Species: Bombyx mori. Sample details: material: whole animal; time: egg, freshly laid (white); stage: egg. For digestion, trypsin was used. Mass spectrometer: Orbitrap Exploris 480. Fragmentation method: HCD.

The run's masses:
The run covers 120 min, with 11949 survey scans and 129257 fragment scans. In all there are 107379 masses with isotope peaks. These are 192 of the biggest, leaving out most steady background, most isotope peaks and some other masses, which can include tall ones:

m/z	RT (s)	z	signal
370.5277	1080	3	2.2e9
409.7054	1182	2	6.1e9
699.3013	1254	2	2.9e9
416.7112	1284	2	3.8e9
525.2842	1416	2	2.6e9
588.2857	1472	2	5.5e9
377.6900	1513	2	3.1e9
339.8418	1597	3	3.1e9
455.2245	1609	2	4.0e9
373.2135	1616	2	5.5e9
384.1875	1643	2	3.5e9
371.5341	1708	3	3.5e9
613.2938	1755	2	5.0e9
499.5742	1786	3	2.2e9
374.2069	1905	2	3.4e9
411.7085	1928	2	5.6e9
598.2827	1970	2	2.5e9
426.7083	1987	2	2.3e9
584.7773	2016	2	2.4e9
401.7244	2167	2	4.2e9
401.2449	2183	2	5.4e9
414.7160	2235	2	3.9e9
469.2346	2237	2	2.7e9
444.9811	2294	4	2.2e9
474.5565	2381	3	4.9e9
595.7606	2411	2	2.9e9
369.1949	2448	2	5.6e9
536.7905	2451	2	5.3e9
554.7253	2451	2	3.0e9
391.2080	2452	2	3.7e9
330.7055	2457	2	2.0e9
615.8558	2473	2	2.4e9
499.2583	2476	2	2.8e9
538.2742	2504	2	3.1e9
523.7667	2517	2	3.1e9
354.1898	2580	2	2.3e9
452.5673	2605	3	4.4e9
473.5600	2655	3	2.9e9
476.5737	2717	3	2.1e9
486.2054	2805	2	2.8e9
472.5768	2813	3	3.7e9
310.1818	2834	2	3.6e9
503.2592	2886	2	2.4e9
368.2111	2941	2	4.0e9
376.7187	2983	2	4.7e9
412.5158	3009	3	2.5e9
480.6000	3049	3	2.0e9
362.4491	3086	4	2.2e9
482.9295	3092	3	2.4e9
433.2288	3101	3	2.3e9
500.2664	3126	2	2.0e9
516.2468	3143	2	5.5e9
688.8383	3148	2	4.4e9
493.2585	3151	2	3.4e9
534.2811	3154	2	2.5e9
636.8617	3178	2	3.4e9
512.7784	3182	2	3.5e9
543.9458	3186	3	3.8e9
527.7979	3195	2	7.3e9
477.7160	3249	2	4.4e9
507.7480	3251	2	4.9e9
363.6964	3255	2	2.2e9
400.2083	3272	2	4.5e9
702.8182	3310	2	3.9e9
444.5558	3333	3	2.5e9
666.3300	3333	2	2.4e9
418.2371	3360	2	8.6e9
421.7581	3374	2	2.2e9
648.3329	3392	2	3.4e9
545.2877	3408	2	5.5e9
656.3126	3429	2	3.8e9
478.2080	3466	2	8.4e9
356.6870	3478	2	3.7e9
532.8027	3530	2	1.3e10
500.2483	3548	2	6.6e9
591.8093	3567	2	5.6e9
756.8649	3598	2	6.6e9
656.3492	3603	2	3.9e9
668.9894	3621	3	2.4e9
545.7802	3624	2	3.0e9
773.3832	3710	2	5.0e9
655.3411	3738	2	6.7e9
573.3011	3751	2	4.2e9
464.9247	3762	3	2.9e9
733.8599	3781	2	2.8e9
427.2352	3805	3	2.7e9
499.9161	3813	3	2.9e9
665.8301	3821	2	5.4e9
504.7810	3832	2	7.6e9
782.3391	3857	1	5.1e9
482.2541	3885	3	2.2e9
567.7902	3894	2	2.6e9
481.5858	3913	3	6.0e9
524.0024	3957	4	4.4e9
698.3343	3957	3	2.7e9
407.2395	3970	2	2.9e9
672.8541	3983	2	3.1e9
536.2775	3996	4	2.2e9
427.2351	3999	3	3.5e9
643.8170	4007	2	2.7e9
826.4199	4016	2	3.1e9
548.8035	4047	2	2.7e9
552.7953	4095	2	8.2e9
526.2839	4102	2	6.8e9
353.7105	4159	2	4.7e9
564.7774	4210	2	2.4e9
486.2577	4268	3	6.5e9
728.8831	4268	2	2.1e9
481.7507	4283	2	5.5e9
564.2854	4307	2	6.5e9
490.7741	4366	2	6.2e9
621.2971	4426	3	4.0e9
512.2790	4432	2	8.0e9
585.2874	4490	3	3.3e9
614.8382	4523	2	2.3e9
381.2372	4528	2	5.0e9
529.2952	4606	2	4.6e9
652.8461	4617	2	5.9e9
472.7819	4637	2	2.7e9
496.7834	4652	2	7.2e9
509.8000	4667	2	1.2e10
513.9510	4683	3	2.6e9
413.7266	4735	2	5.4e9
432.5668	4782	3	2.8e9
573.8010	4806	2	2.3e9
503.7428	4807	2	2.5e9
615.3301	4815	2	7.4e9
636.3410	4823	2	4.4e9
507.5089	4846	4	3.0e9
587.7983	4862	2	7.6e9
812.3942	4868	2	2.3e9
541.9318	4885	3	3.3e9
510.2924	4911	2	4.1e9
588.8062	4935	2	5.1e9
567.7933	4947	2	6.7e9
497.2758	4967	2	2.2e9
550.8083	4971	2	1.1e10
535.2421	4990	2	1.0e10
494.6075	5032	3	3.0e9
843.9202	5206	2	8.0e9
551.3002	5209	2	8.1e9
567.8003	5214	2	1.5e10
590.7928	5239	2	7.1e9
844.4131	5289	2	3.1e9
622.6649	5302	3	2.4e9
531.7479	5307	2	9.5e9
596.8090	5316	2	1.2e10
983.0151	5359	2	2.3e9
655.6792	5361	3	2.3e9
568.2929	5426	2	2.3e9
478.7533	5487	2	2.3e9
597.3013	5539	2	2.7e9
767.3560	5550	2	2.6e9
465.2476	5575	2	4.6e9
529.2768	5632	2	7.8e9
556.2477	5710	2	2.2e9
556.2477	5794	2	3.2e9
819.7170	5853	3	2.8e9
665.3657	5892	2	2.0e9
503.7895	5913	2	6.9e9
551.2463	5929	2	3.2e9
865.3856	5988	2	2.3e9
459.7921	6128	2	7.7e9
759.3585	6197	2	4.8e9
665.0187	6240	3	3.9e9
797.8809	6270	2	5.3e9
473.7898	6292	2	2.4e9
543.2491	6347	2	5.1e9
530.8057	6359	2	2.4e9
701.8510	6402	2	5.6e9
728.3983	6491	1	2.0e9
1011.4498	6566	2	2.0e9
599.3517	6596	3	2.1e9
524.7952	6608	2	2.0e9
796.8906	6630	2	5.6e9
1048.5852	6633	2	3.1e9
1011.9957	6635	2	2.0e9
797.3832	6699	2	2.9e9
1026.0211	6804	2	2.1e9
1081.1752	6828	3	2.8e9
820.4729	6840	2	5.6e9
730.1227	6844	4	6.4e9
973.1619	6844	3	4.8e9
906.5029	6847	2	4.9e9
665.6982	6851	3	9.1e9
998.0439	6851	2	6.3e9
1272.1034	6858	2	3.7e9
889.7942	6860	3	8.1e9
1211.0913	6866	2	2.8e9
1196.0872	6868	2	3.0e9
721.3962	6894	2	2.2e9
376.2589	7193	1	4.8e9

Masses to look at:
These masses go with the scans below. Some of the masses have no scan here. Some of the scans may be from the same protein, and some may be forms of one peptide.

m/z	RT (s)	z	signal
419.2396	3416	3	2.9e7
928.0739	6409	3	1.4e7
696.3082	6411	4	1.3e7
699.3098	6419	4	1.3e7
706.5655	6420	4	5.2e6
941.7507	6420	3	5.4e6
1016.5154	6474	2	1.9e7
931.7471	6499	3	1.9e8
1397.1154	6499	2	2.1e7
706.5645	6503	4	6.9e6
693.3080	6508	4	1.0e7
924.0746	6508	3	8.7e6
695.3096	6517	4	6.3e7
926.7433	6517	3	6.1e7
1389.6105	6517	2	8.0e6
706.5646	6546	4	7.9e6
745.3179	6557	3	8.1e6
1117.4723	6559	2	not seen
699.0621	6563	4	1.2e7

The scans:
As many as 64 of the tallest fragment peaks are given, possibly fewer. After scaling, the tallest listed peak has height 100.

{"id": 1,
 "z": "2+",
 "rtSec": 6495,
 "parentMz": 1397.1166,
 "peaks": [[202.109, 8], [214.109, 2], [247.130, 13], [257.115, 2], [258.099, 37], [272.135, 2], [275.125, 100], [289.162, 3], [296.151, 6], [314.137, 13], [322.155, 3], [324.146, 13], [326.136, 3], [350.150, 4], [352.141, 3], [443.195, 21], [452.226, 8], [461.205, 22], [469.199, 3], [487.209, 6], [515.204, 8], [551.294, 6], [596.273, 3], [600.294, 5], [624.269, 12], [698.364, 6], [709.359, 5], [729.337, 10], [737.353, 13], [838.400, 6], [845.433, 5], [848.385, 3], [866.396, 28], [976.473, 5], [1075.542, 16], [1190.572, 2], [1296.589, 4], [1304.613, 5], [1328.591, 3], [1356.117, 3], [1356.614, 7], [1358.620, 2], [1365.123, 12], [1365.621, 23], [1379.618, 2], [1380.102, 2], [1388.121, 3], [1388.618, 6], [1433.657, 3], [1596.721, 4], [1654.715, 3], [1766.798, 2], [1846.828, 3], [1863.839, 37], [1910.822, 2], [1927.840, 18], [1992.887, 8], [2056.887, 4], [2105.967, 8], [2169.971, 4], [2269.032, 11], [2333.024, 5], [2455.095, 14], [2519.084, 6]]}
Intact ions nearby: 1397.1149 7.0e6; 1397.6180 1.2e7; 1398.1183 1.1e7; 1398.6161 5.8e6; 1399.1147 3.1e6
Likeliest peptide: no confident match

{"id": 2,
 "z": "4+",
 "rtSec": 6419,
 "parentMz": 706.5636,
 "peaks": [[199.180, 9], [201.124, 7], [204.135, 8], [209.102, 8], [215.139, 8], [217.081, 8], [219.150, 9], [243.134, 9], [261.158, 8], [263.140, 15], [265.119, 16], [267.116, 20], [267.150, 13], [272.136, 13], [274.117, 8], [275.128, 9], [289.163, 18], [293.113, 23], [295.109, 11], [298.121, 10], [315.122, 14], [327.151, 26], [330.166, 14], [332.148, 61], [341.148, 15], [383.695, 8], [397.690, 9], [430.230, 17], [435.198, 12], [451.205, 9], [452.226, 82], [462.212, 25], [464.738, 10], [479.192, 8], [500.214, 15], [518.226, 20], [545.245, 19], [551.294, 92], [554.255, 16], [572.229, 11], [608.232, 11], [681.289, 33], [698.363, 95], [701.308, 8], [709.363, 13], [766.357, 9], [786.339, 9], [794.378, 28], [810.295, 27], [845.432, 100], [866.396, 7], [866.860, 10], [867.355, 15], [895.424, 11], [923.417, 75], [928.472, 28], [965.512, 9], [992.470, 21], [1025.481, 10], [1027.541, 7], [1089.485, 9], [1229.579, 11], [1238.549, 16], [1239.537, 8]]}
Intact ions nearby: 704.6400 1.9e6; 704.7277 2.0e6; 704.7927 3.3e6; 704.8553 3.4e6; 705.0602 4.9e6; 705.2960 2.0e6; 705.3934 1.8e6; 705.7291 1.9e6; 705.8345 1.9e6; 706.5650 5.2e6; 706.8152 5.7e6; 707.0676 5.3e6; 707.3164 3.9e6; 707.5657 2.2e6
Likeliest peptide: HH(cam)WYLEPSMYESDVM(ox)FFVYNR
Reliability: 30%
Next best: H(cam)HWYLEPSMYESDVM(ox)FFVYNR, probability 25%; (cam)-HHWYLEPSMYESDVM(ox)FFVYNR, probability 20%
Fragment assignments for the leading candidate:
| m/z | ion |
|---|---|
| 289.163 | y2 |
| 452.226 | y3 |
| 551.294 | y4 |
| 698.363 | y5 |
| 845.432 | y6 |
| 992.470 | y7 |
| 332.148 | b2 |
| 518.226 | b3 |
| 681.289 | b4 |
| 341.148 | b4++ |
| 794.378 | b5 |
| 397.690 | b5++ |
| 923.417 | b6 |
| 462.212 | b6++ |
| 554.255 | b8++ |
| 1238.549 | b9 |
| 701.308 | b10++ |
| 866.860 | b13++ |
| 272.136 | y2-NH3 |
| 435.198 | y3-NH3 |
| 928.472 | y7-CH4SO |
| 1027.541 | y8-CH4SO |
| 500.214 | b3-H2O |
| 1089.485 | b8-H2O |
| 545.245 | b8-H2O++ |
| 895.424 | a6 |
| 215.139 | LE-CO internal |
| 217.081 | ES internal |
| 243.134 | LE internal |
| 263.140 | VY internal |
| 265.119 | YE-CO internal |
| 293.113 | YE internal |
| 867.355 | b13++ 13C |

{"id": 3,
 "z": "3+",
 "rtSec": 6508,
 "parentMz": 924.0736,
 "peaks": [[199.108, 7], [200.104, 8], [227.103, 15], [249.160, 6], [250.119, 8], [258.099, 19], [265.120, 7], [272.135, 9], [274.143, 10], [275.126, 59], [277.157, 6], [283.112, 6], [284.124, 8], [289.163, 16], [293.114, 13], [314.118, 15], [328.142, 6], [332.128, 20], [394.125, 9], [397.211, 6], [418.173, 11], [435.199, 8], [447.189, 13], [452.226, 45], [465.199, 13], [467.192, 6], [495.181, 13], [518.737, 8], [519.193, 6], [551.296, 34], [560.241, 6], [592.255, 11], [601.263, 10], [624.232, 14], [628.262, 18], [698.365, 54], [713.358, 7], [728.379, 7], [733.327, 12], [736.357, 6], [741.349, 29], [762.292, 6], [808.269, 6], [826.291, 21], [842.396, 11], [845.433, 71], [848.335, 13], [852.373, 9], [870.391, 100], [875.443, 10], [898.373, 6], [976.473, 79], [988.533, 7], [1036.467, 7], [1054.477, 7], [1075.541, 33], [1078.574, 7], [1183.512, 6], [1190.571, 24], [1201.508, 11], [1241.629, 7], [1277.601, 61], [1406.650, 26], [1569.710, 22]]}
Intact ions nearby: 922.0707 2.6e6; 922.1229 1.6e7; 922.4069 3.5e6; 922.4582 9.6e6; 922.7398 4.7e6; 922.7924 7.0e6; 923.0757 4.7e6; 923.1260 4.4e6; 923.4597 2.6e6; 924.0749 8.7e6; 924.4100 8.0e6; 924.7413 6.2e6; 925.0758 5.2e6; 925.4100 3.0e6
Likeliest peptide: HHW(kyn)YLEPSM(ox)YESDVMFFVYNR
Reliability: 90%
Next best: nothing close
Fragment assignments:
| m/z | ion |
|---|---|
| 289.163 | y2 |
| 452.226 | y3 |
| 551.296 | y4 |
| 698.365 | y5 |
| 845.433 | y6 |
| 976.473 | y7 |
| 1075.541 | y8 |
| 1190.571 | y9 |
| 1277.601 | y10 |
| 1406.650 | y11 |
| 1569.710 | y12 |
| 275.126 | b2 |
| 465.199 | b3 |
| 628.262 | b4 |
| 741.349 | b5 |
| 870.391 | b6 |
| 1054.477 | b8 |
| 1201.508 | b9 |
| 601.263 | b9++ |
| 848.335 | b13++ |
| 272.135 | y2-NH3 |
| 435.199 | y3-NH3 |
| 447.189 | b3-H2O |
| 852.373 | b6-H2O |
| 1036.467 | b8-H2O |
| 518.737 | b8-H2O++ |
| 1183.512 | b9-H2O |
| 592.255 | b9-H2O++ |
| 713.358 | a5 |
| 842.396 | a6 |
| 199.108 | EP-CO internal |
| 227.103 | EP internal |
| 249.160 | YL-CO internal |
| 265.120 | YE-CO internal |
| 277.157 | YL internal |
| 293.114 | YE internal |
| 314.118 | PSM(ox)-H2O internal |
| 328.142 | HW(kyn) internal |
| 332.128 | PSM(ox) internal |
| 624.232 | PSM(ox)YE internal |

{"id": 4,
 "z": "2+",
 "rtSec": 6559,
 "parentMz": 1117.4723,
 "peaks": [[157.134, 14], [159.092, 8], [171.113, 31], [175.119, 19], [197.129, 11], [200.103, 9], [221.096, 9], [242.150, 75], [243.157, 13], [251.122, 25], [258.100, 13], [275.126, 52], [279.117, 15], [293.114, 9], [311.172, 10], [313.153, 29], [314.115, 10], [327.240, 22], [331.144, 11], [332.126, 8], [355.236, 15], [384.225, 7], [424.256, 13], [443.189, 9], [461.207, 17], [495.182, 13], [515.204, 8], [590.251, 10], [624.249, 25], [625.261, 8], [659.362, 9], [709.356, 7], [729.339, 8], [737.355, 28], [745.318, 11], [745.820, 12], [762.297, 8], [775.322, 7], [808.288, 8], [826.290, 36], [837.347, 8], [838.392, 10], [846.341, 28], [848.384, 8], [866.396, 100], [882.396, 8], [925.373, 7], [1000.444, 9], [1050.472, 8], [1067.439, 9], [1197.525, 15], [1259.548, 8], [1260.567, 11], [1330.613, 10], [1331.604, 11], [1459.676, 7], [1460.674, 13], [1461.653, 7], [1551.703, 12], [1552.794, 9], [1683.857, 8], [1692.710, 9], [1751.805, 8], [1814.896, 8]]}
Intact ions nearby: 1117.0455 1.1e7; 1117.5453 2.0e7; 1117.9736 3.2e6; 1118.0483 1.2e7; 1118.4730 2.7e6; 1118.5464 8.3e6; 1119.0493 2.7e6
Likeliest peptide: HHWYLEPSM(ox)YESDVMFF
Reliability: 98%
Next best: nothing close
Fragment assignments:
| m/z | ion |
|---|---|
| 313.153 | y2 |
| 745.318 | y6 |
| 275.126 | b2 |
| 461.207 | b3 |
| 737.355 | b5 |
| 866.396 | b6 |
| 1050.472 | b8 |
| 1197.525 | b9 |
| 846.341 | b13++ |
| 443.189 | b3-H2O |
| 848.384 | b6-H2O |
| 590.251 | b9-H2O++ |
| 837.347 | b13-H2O++ |
| 709.356 | a5 |
| 314.115 | PSM(ox)-H2O internal |
| 332.126 | PSM(ox) internal |
| 159.092 | imm(W) |

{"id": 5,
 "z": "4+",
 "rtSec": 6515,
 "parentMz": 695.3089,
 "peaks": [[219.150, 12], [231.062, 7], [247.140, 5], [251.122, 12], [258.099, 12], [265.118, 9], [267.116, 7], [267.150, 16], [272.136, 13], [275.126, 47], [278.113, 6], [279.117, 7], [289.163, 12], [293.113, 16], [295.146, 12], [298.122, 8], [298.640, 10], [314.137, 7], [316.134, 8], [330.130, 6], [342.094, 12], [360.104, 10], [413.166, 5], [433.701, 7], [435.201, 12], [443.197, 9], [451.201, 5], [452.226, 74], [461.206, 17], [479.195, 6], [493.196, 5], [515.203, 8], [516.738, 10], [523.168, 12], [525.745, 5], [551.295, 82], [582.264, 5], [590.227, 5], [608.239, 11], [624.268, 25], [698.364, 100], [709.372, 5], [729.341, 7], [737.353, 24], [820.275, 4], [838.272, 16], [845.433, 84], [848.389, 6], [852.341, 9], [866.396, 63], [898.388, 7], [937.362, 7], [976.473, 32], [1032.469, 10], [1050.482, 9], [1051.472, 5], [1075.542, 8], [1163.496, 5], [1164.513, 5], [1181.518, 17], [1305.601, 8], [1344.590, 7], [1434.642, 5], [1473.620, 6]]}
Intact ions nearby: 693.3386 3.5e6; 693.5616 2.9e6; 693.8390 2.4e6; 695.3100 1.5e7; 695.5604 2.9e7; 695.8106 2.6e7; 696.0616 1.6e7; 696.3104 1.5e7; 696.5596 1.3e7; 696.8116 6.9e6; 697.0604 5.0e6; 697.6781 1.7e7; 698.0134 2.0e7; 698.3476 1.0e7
Relative to scan 3, this peptide measures about 8.01 Da heavier. The peaks in common include scan 3's b2, y2, y3, y4, y5, y6, y7 and y8. Moved by the same mass, divided by the ion's charge: that scan's b13++ to 852.341.
Likeliest peptide: HHWYLEPSMYES(fo)DVMFFVYNR
Reliability: 90%
Next best: nothing close
Fragment assignments:
| m/z | ion |
|---|---|
| 289.163 | y2 |
| 452.226 | y3 |
| 551.295 | y4 |
| 698.364 | y5 |
| 845.433 | y6 |
| 976.473 | y7 |
| 1075.542 | y8 |
| 1305.601 | y10 |
| 1434.642 | y11 |
| 275.126 | b2 |
| 461.206 | b3 |
| 624.268 | b4 |
| 737.353 | b5 |
| 866.396 | b6 |
| 433.701 | b6++ |
| 1050.482 | b8 |
| 525.745 | b8++ |
| 1181.518 | b9 |
| 1344.590 | b10 |
| 1473.620 | b11 |
| 852.341 | b13++ |
| 272.136 | y2-NH3 |
| 435.201 | y3-NH3 |
| 443.197 | b3-H2O |
| 848.389 | b6-H2O |
| 1032.469 | b8-H2O |
| 516.738 | b8-H2O++ |
| 582.264 | b9-H2O++ |
| 231.062 | S(fo)D internal |
| 251.122 | MF-CO internal |
| 265.118 | YE-CO internal |
| 267.150 | FF-CO internal |
| 278.113 | YN internal |
| 279.117 | MF internal |
| 293.113 | YE internal |
| 295.146 | FF internal |
| 298.122 | PSM-H2O internal |
| 314.137 | EPS internal |
| 316.134 | PSM internal |
| 330.130 | S(fo)DV internal |
| 342.094 | ES(fo)D-H2O internal |
| 360.104 | ES(fo)D internal |
| 479.195 | PSMY internal |
| 523.168 | YES(fo)D internal |
| 608.239 | PSMYE internal |

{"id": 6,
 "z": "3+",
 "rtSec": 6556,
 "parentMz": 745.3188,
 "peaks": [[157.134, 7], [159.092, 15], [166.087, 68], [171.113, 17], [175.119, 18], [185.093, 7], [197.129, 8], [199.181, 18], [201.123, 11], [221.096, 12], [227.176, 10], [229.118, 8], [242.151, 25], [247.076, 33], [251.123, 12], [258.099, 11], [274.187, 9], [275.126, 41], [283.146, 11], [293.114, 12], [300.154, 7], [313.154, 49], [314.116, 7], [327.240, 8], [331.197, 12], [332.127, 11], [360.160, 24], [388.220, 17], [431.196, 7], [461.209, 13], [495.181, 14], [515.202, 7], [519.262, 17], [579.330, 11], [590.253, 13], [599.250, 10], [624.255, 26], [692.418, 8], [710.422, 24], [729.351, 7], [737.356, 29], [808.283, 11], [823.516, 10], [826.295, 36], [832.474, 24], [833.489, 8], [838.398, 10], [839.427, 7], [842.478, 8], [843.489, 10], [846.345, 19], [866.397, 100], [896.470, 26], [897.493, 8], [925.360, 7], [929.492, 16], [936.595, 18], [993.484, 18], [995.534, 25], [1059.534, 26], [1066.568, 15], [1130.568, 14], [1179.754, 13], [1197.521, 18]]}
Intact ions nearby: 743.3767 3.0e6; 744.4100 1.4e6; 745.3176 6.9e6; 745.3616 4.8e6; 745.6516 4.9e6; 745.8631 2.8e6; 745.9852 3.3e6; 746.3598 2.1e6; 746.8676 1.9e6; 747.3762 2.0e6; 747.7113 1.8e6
Same neutral mass as scan 4, in a different charge state and at about the same time. Recurring here: scan 4's b2, b3, b5, b6, b9, b13++ and y2.
Likeliest peptide: HHWYLEPSM(ox)YESDVMFF
Reliability: 95%
Next best: HHWYLEP(ox)SMYESDVMFF, probability 5%
Fragment assignments for the leading candidate:
| m/z | ion |
|---|---|
| 166.087 | y1 |
| 313.154 | y2 |
| 275.126 | b2 |
| 461.209 | b3 |
| 737.356 | b5 |
| 866.397 | b6 |
| 1197.521 | b9 |
| 846.345 | b13++ |
| 590.253 | b9-H2O++ |
| 838.398 | a6 |
| 314.116 | PSM(ox)-H2O internal |
| 332.127 | PSM(ox) internal |
| 159.092 | imm(W) |

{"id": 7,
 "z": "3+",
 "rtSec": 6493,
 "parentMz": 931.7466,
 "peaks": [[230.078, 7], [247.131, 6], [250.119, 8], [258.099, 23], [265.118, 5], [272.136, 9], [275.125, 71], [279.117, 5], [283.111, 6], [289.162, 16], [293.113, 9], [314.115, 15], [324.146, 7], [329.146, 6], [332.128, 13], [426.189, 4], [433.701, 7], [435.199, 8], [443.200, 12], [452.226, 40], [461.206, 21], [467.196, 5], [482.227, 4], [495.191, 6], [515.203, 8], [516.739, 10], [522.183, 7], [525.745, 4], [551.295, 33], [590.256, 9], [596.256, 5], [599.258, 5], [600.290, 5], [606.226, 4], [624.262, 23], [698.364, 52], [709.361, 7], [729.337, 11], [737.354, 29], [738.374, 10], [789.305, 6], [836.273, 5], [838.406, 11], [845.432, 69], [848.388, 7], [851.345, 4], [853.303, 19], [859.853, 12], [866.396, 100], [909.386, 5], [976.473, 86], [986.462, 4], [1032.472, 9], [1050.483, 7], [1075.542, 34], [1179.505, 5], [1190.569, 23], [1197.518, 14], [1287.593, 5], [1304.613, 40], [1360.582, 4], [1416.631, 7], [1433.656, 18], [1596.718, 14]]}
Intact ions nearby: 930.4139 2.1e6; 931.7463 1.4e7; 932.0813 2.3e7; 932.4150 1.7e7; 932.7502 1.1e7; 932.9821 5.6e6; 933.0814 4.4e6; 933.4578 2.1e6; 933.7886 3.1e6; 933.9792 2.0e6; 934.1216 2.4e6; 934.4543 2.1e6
Likeliest peptide: not identified

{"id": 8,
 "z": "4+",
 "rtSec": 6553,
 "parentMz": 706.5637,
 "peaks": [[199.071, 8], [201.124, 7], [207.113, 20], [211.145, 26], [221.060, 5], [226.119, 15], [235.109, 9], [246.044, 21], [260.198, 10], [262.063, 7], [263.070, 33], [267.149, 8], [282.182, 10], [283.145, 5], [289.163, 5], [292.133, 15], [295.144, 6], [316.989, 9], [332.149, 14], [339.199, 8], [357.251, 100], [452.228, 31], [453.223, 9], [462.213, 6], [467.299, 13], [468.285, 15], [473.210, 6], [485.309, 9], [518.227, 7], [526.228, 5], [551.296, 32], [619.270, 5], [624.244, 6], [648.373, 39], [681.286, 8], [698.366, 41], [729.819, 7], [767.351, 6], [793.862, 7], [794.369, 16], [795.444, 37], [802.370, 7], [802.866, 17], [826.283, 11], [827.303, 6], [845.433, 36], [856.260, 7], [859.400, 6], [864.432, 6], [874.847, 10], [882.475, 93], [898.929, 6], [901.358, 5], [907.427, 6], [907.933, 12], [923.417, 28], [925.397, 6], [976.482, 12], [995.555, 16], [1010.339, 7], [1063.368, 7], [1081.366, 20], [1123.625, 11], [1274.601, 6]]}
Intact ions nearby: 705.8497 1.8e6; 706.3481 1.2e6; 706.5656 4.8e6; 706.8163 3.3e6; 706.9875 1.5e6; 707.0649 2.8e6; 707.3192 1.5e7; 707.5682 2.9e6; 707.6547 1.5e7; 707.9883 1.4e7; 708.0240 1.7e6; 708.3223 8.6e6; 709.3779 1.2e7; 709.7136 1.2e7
Likeliest peptide: HH(cam)WYLEPSM(ox)YESDVMFFVYNR
Reliability: 25%
Next best: H(cam)HWYLEPSM(ox)YESDVMFFVYNR, probability 25%; (cam)-HHWYLEPSM(ox)YESDVMFFVYNR, probability 20%
Fragment assignments for the leading candidate:
| m/z | ion |
|---|---|
| 289.163 | y2 |
| 452.228 | y3 |
| 551.296 | y4 |
| 698.366 | y5 |
| 845.433 | y6 |
| 976.482 | y7 |
| 332.149 | b2 |
| 518.227 | b3 |
| 681.286 | b4 |
| 794.369 | b5 |
| 923.417 | b6 |
| 462.213 | b6++ |
| 473.210 | b10+++ |
| 874.847 | b13++ |

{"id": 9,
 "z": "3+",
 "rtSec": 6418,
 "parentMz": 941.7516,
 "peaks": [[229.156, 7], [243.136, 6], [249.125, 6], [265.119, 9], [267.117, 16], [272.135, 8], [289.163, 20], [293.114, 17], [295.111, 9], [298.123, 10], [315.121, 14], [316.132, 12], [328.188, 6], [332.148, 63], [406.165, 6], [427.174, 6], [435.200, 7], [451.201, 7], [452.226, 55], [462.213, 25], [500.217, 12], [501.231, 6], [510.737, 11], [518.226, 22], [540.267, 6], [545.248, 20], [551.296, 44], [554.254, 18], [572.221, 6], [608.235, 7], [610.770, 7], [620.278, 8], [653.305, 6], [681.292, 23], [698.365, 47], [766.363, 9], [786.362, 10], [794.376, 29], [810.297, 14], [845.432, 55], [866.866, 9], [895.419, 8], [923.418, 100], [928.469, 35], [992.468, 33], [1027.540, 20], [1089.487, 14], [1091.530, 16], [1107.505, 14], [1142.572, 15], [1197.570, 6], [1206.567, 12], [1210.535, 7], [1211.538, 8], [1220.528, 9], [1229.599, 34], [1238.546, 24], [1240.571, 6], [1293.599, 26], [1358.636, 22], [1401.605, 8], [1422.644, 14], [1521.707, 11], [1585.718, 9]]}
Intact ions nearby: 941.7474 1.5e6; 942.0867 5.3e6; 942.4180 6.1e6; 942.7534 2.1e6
Likeliest peptide: HH(cam)WYLEPSMYESDVM(ox)FFVYNR
Reliability: 40%
Next best: H(cam)HWYLEPSMYESDVM(ox)FFVYNR, probability 30%
Fragment assignments for the leading candidate:
| m/z | ion |
|---|---|
| 289.163 | y2 |
| 452.226 | y3 |
| 551.296 | y4 |
| 698.365 | y5 |
| 845.432 | y6 |
| 992.468 | y7 |
| 1091.530 | y8 |
| 1206.567 | y9 |
| 1293.599 | y10 |
| 1422.644 | y11 |
| 1585.718 | y12 |
| 332.148 | b2 |
| 518.226 | b3 |
| 681.292 | b4 |
| 794.376 | b5 |
| 923.418 | b6 |
| 462.213 | b6++ |
| 510.737 | b7++ |
| 1107.505 | b8 |
| 554.254 | b8++ |
| 1238.546 | b9 |
| 1401.605 | b10 |
| 866.866 | b13++ |
| 272.135 | y2-NH3 |
| 435.200 | y3-NH3 |
| 928.469 | y7-CH4SO |
| 1027.540 | y8-CH4SO |
| 1142.572 | y9-CH4SO |
| 1229.599 | y10-CH4SO |
| 1358.636 | y11-CH4SO |
| 1521.707 | y12-CH4SO |
| 500.217 | b3-H2O |
| 1089.487 | b8-H2O |
| 545.248 | b8-H2O++ |
| 1220.528 | b9-H2O |
| 610.770 | b9-H2O++ |
| 895.419 | a6 |
| 243.136 | LE internal |
| 265.119 | YE-CO internal |
| 267.117 | MY-CO internal |
| 293.114 | YE internal |
| 295.111 | MY internal |
| 298.123 | PSM-H2O internal |
| 316.132 | PSM internal |

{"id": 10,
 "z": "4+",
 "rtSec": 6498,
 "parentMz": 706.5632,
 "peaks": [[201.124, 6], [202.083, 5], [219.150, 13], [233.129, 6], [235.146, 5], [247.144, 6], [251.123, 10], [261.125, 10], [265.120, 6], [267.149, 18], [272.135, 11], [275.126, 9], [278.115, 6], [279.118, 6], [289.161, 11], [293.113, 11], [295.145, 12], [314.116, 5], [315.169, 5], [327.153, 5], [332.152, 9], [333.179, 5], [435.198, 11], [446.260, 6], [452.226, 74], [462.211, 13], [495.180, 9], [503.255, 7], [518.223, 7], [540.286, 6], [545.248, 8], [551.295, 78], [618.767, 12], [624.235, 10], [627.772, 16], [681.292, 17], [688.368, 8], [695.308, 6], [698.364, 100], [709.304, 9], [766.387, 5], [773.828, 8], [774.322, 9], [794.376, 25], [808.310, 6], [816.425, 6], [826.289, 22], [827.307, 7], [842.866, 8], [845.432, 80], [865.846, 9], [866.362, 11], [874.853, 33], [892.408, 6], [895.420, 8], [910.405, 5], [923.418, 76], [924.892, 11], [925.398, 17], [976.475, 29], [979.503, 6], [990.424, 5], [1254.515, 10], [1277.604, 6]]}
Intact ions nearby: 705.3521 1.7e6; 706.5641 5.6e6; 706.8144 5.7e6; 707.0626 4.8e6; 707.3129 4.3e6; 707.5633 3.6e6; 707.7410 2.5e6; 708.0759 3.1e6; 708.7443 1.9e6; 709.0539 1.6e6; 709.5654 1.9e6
Likeliest peptide: HH(cam)WYLEPSM(ox)YESDVMFFVYNR
Reliability: 30%
Next best: H(cam)HWYLEPSM(ox)YESDVMFFVYNR, probability 30%; (cam)-HHWYLEPSM(ox)YESDVMFFVYNR, probability 10%
Fragment assignments for the leading candidate:
| m/z | ion |
|---|---|
| 289.161 | y2 |
| 452.226 | y3 |
| 551.295 | y4 |
| 698.364 | y5 |
| 845.432 | y6 |
| 976.475 | y7 |
| 1277.604 | y10 |
| 332.152 | b2 |
| 518.223 | b3 |
| 681.292 | b4 |
| 794.376 | b5 |
| 923.418 | b6 |
| 462.211 | b6++ |
| 627.772 | b9++ |
| 709.304 | b10++ |
| 773.828 | b11++ |
| 874.853 | b13++ |
| 272.135 | y2-NH3 |
| 435.198 | y3-NH3 |
| 695.308 | y11-NH3++ |
| 545.248 | b8-H2O++ |
| 618.767 | b9-H2O++ |
| 865.846 | b13-H2O++ |
| 895.420 | a6 |
| 219.150 | FV-CO internal |
| 247.144 | FV internal |
| 251.123 | MF-CO internal |
| 265.120 | YE-CO internal |
| 267.149 | FF-CO internal |
| 278.115 | YN internal |
| 279.118 | MF internal |
| 293.113 | YE internal |
| 295.145 | FF internal |
| 624.235 | PSM(ox)YE internal |

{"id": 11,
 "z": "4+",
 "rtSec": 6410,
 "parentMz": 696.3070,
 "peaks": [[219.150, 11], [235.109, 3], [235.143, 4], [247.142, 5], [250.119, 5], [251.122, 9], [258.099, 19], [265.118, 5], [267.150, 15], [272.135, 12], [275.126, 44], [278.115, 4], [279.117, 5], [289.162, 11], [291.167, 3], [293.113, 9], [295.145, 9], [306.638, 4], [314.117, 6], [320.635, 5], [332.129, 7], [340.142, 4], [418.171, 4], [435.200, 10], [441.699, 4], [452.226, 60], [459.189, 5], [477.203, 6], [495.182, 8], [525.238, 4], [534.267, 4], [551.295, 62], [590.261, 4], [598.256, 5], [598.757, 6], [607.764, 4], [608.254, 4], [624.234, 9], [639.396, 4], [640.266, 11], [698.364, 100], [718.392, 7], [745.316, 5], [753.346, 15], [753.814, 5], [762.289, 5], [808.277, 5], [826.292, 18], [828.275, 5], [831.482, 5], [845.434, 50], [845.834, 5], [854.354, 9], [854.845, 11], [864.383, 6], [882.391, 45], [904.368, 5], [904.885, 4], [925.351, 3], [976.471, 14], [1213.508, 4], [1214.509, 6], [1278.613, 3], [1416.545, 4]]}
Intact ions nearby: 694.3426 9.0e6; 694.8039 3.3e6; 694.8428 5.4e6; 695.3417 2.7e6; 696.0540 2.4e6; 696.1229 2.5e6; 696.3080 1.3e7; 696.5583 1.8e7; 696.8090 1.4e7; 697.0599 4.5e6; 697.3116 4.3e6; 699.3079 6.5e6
Against scan 3, the neutral mass is about 12.00 Da heavier. Shared peaks include that scan's b2, y2, y3, y4, y5, y6 and y7. Moved by the same mass: that scan's b3 to 477.203, b4 to 640.266, b5 to 753.346, b6 to 882.391, b9 to 1213.508.
Likeliest peptide: HHW(ox)YLEPSM(ox)YESDVMFFVYNR
Reliability: 85%
Next best: nothing close
Fragment assignments:
| m/z | ion |
|---|---|
| 289.162 | y2 |
| 452.226 | y3 |
| 551.295 | y4 |
| 698.364 | y5 |
| 845.434 | y6 |
| 976.471 | y7 |
| 275.126 | b2 |
| 477.203 | b3 |
| 640.266 | b4 |
| 320.635 | b4++ |
| 753.346 | b5 |
| 882.391 | b6 |
| 441.699 | b6++ |
| 1213.508 | b9 |
| 272.135 | y2-NH3 |
| 435.200 | y3-NH3 |
| 534.267 | y4-NH3 |
| 459.189 | b3-H2O |
| 864.383 | b6-H2O |
| 598.256 | b9-H2O++ |
| 250.119 | YN-CO internal |
| 251.122 | MF-CO internal |
| 265.118 | YE-CO internal |
| 267.150 | FF-CO internal |
| 278.115 | YN internal |
| 279.117 | MF internal |
| 293.113 | YE internal |
| 295.145 | FF internal |
| 314.117 | PSM(ox)-H2O internal |
| 332.129 | PSM(ox) internal |
| 340.142 | HW(ox) internal |
| 624.234 | PSM(ox)YE internal |
| 598.757 | b9-H2O++ 13C |

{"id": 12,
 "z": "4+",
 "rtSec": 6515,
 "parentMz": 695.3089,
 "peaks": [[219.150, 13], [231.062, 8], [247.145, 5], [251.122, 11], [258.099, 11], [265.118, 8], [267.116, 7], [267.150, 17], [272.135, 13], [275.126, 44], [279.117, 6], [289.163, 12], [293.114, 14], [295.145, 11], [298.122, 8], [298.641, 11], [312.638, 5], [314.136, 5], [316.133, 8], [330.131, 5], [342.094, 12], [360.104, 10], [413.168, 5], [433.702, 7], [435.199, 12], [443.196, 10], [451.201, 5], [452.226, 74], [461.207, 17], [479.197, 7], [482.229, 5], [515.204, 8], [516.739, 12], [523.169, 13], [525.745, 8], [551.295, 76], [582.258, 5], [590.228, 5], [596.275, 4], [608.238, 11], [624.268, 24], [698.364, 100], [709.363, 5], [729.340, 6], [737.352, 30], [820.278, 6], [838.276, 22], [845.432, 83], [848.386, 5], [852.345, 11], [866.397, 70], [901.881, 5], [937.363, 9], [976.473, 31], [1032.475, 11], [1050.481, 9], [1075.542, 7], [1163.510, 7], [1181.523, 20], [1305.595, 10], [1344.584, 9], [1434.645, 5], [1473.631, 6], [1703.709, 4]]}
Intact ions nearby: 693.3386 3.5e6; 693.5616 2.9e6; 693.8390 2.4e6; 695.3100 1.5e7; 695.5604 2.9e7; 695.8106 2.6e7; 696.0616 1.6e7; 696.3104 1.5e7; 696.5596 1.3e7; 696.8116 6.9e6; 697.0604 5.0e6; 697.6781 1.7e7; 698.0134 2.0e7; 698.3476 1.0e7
The same precursor as scan 5 and at about the same time. Recurring here: scan 5's y3, y4, y5, y6, y7, y8, y10 and y11.
Likeliest peptide: HHWYLEPSMYES(fo)DVMFFVYNR
Reliability: 90%
Next best: nothing close
Fragment assignments:
| m/z | ion |
|---|---|
| 289.163 | y2 |
| 452.226 | y3 |
| 551.295 | y4 |
| 698.364 | y5 |
| 845.432 | y6 |
| 976.473 | y7 |
| 1075.542 | y8 |
| 1305.595 | y10 |
| 1434.645 | y11 |
| 275.126 | b2 |
| 461.207 | b3 |
| 624.268 | b4 |
| 312.638 | b4++ |
| 737.352 | b5 |
| 866.397 | b6 |
| 433.702 | b6++ |
| 482.229 | b7++ |
| 1050.481 | b8 |
| 525.745 | b8++ |
| 1181.523 | b9 |
| 1344.584 | b10 |
| 1473.631 | b11 |
| 852.345 | b13++ |
| 901.881 | b14++ |
| 272.135 | y2-NH3 |
| 435.199 | y3-NH3 |
| 443.196 | b3-H2O |
| 848.386 | b6-H2O |
| 1032.475 | b8-H2O |
| 516.739 | b8-H2O++ |
| 1163.510 | b9-H2O |
| 582.258 | b9-H2O++ |
| 596.275 | a4 |
| 709.363 | a5 |
| 219.150 | FV-CO internal |
| 231.062 | S(fo)D internal |
| 247.145 | FV internal |
| 251.122 | MF-CO internal |
| 265.118 | YE-CO internal |
| 267.150 | FF-CO internal |
| 279.117 | MF internal |
| 293.114 | YE internal |
| 295.145 | FF internal |
| 298.122 | PSM-H2O internal |
| 314.136 | EPS internal |
| 316.133 | PSM internal |
| 330.131 | S(fo)DV internal |
| 342.094 | ES(fo)D-H2O internal |
| 360.104 | ES(fo)D internal |
| 479.197 | PSMY internal |
| 523.169 | YES(fo)D internal |
| 608.238 | PSMYE internal |

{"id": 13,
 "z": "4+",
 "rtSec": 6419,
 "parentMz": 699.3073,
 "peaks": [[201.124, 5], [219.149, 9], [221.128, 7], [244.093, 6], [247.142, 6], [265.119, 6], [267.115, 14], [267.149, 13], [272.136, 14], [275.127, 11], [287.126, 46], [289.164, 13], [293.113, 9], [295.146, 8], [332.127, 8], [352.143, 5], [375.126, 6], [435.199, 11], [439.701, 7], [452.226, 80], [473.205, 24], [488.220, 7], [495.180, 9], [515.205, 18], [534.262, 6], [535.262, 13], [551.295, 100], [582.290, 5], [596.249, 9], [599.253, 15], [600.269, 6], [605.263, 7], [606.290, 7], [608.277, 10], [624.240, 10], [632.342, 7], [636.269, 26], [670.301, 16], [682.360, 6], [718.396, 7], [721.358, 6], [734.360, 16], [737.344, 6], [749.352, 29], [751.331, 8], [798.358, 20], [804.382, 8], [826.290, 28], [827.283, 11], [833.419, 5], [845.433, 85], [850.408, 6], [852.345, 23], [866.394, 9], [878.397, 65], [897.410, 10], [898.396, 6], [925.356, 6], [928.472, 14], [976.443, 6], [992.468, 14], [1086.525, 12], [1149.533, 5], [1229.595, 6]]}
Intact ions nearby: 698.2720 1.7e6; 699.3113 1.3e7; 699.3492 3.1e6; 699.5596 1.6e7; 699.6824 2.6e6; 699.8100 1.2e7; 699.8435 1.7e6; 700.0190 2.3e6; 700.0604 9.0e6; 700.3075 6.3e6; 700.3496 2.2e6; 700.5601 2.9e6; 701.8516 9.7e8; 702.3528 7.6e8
Relative to scan 11, this peptide measures about 12.00 Da heavier. The peaks in common include that scan's b2, y2, y3, y4 and y6.
Likeliest peptide: HHWYLEPS(fo)MYESDVM(ox)FFVYNR
Reliability: 75%
Next best: HHWYLEPSMYES(fo)DVM(ox)FFVYNR, probability 10%
Fragment assignments for the leading candidate:
| m/z | ion |
|---|---|
| 289.164 | y2 |
| 452.226 | y3 |
| 551.295 | y4 |
| 845.433 | y6 |
| 992.468 | y7 |
| 275.127 | b2 |
| 866.394 | b6 |
| 605.263 | b9++ |
| 852.345 | b13++ |
| 272.136 | y2-NH3 |
| 435.199 | y3-NH3 |
| 928.472 | y7-CH4SO |
| 488.220 | y7-NH3++ |
| 1229.595 | y10-CH4SO |

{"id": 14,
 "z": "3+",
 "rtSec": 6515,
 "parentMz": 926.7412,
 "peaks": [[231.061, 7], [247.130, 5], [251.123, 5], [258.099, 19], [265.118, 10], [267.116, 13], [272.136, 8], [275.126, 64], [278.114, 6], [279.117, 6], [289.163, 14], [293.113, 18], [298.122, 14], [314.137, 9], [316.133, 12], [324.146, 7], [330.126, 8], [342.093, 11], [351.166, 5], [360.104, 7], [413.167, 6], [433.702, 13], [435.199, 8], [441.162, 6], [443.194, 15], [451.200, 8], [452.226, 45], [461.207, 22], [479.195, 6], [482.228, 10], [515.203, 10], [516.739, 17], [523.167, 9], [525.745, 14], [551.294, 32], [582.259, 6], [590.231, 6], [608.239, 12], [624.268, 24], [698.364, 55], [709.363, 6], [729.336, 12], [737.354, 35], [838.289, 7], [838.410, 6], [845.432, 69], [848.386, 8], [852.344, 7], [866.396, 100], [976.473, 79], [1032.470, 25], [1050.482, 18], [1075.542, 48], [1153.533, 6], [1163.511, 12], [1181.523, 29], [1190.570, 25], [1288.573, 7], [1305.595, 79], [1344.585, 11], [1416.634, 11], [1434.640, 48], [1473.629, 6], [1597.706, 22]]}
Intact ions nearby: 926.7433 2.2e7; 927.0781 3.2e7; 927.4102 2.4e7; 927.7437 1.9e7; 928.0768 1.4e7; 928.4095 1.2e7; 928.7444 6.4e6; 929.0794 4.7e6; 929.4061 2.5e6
Same neutral mass as scan 5, in a different charge state and at about the same time. Recurring here: scan 5's y3, y4, y5, y6, y7, y8, y10 and y11.
Likeliest peptide: HHWYLEPSMYES(fo)DVMFFVYNR
Reliability: 90%
Next best: nothing close
Fragment assignments:
| m/z | ion |
|---|---|
| 289.163 | y2 |
| 452.226 | y3 |
| 551.294 | y4 |
| 698.364 | y5 |
| 845.432 | y6 |
| 976.473 | y7 |
| 1075.542 | y8 |
| 1190.570 | y9 |
| 1305.595 | y10 |
| 1434.640 | y11 |
| 1597.706 | y12 |
| 275.126 | b2 |
| 461.207 | b3 |
| 624.268 | b4 |
| 737.354 | b5 |
| 866.396 | b6 |
| 433.702 | b6++ |
| 482.228 | b7++ |
| 1050.482 | b8 |
| 525.745 | b8++ |
| 1181.523 | b9 |
| 1344.585 | b10 |
| 1473.629 | b11 |
| 852.344 | b13++ |
| 272.136 | y2-NH3 |
| 435.199 | y3-NH3 |
| 1288.573 | y10-NH3 |
| 1416.634 | y11-H2O |
| 443.194 | b3-H2O |
| 848.386 | b6-H2O |
| 1032.470 | b8-H2O |
| 516.739 | b8-H2O++ |
| 1163.511 | b9-H2O |
| 582.259 | b9-H2O++ |
| 247.130 | a2 |
| 709.363 | a5 |
| 1153.533 | a9 |
| 231.061 | S(fo)D internal |
| 251.123 | MF-CO internal |
| 265.118 | YE-CO internal |
| 278.114 | YN internal |
| 279.117 | MF internal |
| 293.113 | YE internal |
| 298.122 | PSM-H2O internal |
| 314.137 | EPS internal |
| 316.133 | PSM internal |
| 324.146 | HW internal |
| 342.093 | ES(fo)D-H2O internal |
| 360.104 | ES(fo)D internal |
| 479.195 | PSMY internal |
| 523.167 | YES(fo)D internal |
| 608.239 | PSMYE internal |

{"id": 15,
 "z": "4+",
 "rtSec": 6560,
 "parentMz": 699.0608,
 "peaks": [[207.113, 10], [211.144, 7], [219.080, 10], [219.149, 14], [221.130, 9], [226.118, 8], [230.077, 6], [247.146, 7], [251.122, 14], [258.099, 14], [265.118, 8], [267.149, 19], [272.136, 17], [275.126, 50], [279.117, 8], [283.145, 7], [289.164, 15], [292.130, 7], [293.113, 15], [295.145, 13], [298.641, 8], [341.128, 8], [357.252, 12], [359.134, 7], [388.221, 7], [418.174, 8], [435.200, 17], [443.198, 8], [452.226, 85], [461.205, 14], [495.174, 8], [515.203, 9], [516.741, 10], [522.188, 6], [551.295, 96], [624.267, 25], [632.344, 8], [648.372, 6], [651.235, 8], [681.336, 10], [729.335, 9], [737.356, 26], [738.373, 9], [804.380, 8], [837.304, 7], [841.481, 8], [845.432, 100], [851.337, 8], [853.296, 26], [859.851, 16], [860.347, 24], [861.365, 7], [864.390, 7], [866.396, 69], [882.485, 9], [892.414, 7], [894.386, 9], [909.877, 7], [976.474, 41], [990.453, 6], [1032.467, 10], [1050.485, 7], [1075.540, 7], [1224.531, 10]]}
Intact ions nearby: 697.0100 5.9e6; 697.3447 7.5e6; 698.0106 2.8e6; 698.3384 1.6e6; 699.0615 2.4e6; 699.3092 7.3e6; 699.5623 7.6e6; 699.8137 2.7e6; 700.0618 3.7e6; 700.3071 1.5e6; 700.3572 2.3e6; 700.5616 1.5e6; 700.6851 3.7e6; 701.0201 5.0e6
Likeliest peptide: unidentified

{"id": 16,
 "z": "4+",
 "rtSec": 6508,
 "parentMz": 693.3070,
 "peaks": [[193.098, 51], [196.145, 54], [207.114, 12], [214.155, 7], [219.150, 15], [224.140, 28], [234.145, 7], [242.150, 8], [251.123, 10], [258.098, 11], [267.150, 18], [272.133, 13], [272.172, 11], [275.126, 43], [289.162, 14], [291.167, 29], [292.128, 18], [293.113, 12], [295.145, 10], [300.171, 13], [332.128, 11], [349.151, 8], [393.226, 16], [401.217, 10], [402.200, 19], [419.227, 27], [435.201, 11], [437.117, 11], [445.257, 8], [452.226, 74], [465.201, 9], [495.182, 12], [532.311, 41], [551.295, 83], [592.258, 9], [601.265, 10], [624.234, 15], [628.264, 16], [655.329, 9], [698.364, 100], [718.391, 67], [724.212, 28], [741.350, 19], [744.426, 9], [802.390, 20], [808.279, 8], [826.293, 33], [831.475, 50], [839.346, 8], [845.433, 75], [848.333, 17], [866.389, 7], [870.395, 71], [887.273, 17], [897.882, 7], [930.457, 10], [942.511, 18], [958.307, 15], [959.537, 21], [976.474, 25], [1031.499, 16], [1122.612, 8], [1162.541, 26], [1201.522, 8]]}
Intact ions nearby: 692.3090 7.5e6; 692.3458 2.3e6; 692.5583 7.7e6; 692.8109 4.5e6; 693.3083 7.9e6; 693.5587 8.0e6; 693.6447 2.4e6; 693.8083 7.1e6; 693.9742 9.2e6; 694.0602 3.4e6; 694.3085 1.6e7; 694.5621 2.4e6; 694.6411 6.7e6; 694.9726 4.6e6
Same neutral mass as scan 3, at another charge and at about the same time. The peaks in common include scan 3's b9, b9++, y2, y3, y4, y5, y6 and y7.
Likeliest peptide: HHW(kyn)YLEPSM(ox)YESDVMFFVYNR
Reliability: 85%
Next best: nothing close
Fragment assignments:
| m/z | ion |
|---|---|
| 289.162 | y2 |
| 452.226 | y3 |
| 551.295 | y4 |
| 698.364 | y5 |
| 845.433 | y6 |
| 976.474 | y7 |
| 275.126 | b2 |
| 465.201 | b3 |
| 628.264 | b4 |
| 741.350 | b5 |
| 870.395 | b6 |
| 1201.522 | b9 |
| 601.265 | b9++ |
| 897.882 | b14++ |
| 272.133 | y2-NH3 |
| 435.201 | y3-NH3 |
| 592.258 | b9-H2O++ |
| 839.346 | b13-H2O++ |
| 267.150 | FF-CO internal |
| 293.113 | YE internal |
| 295.145 | FF internal |
| 332.128 | PSM(ox) internal |
| 624.234 | PSM(ox)YE internal |

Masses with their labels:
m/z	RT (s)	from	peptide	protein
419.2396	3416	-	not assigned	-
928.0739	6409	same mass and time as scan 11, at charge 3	HHW(ox)YLEPSM(ox)YESDVMFFVYNR	Low molecular mass lipoprotein PBMHP-6 (P09334)
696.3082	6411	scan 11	HHW(ox)YLEPSM(ox)YESDVMFFVYNR	Low molecular mass lipoprotein PBMHP-6 (P09334)
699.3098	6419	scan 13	HHWYLEPS(fo)MYESDVM(ox)FFVYNR (site uncertain)	Low molecular mass lipoprotein PBMHP-6 (P09334)
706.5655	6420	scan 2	HH(cam)WYLEPSMYESDVM(ox)FFVYNR (only a guess)	Low molecular mass lipoprotein PBMHP-6 (P09334), if the peptide is right
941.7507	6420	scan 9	HH(cam)WYLEPSMYESDVM(ox)FFVYNR (only a guess)	Low molecular mass lipoprotein PBMHP-6 (P09334), if the peptide is right
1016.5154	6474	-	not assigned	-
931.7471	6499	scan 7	not assigned	-
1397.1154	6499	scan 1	not assigned	-
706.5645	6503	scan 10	HH(cam)WYLEPSM(ox)YESDVMFFVYNR (only a guess)	Low molecular mass lipoprotein PBMHP-6 (P09334), if the peptide is right
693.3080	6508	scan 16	HHW(kyn)YLEPSM(ox)YESDVMFFVYNR	Low molecular mass lipoprotein PBMHP-6 (P09334)
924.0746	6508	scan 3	HHW(kyn)YLEPSM(ox)YESDVMFFVYNR	Low molecular mass lipoprotein PBMHP-6 (P09334)
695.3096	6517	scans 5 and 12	HHWYLEPSMYES(fo)DVMFFVYNR	Low molecular mass lipoprotein PBMHP-6 (P09334)
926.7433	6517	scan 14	HHWYLEPSMYES(fo)DVMFFVYNR	Low molecular mass lipoprotein PBMHP-6 (P09334)
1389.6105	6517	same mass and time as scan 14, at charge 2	HHWYLEPSMYES(fo)DVMFFVYNR	Low molecular mass lipoprotein PBMHP-6 (P09334)
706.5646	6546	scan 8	HH(cam)WYLEPSM(ox)YESDVMFFVYNR (only a guess)	Low molecular mass lipoprotein PBMHP-6 (P09334), if the peptide is right
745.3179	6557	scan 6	HHWYLEPSM(ox)YESDVMFF (site uncertain)	Low molecular mass lipoprotein PBMHP-6 (P09334)
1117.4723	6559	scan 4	HHWYLEPSM(ox)YESDVMFF	Low molecular mass lipoprotein PBMHP-6 (P09334)
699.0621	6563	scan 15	not assigned	-

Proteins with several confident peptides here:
- Scans 3, 4, 5, 6, 11, 12, 13, 14 and 16: 2 peptides of Low molecular mass lipoprotein PBMHP-6 (P09334). These scans cover residues 195-215 of its 256 residues. Scans 2, 8, 9 and 10 may belong here too.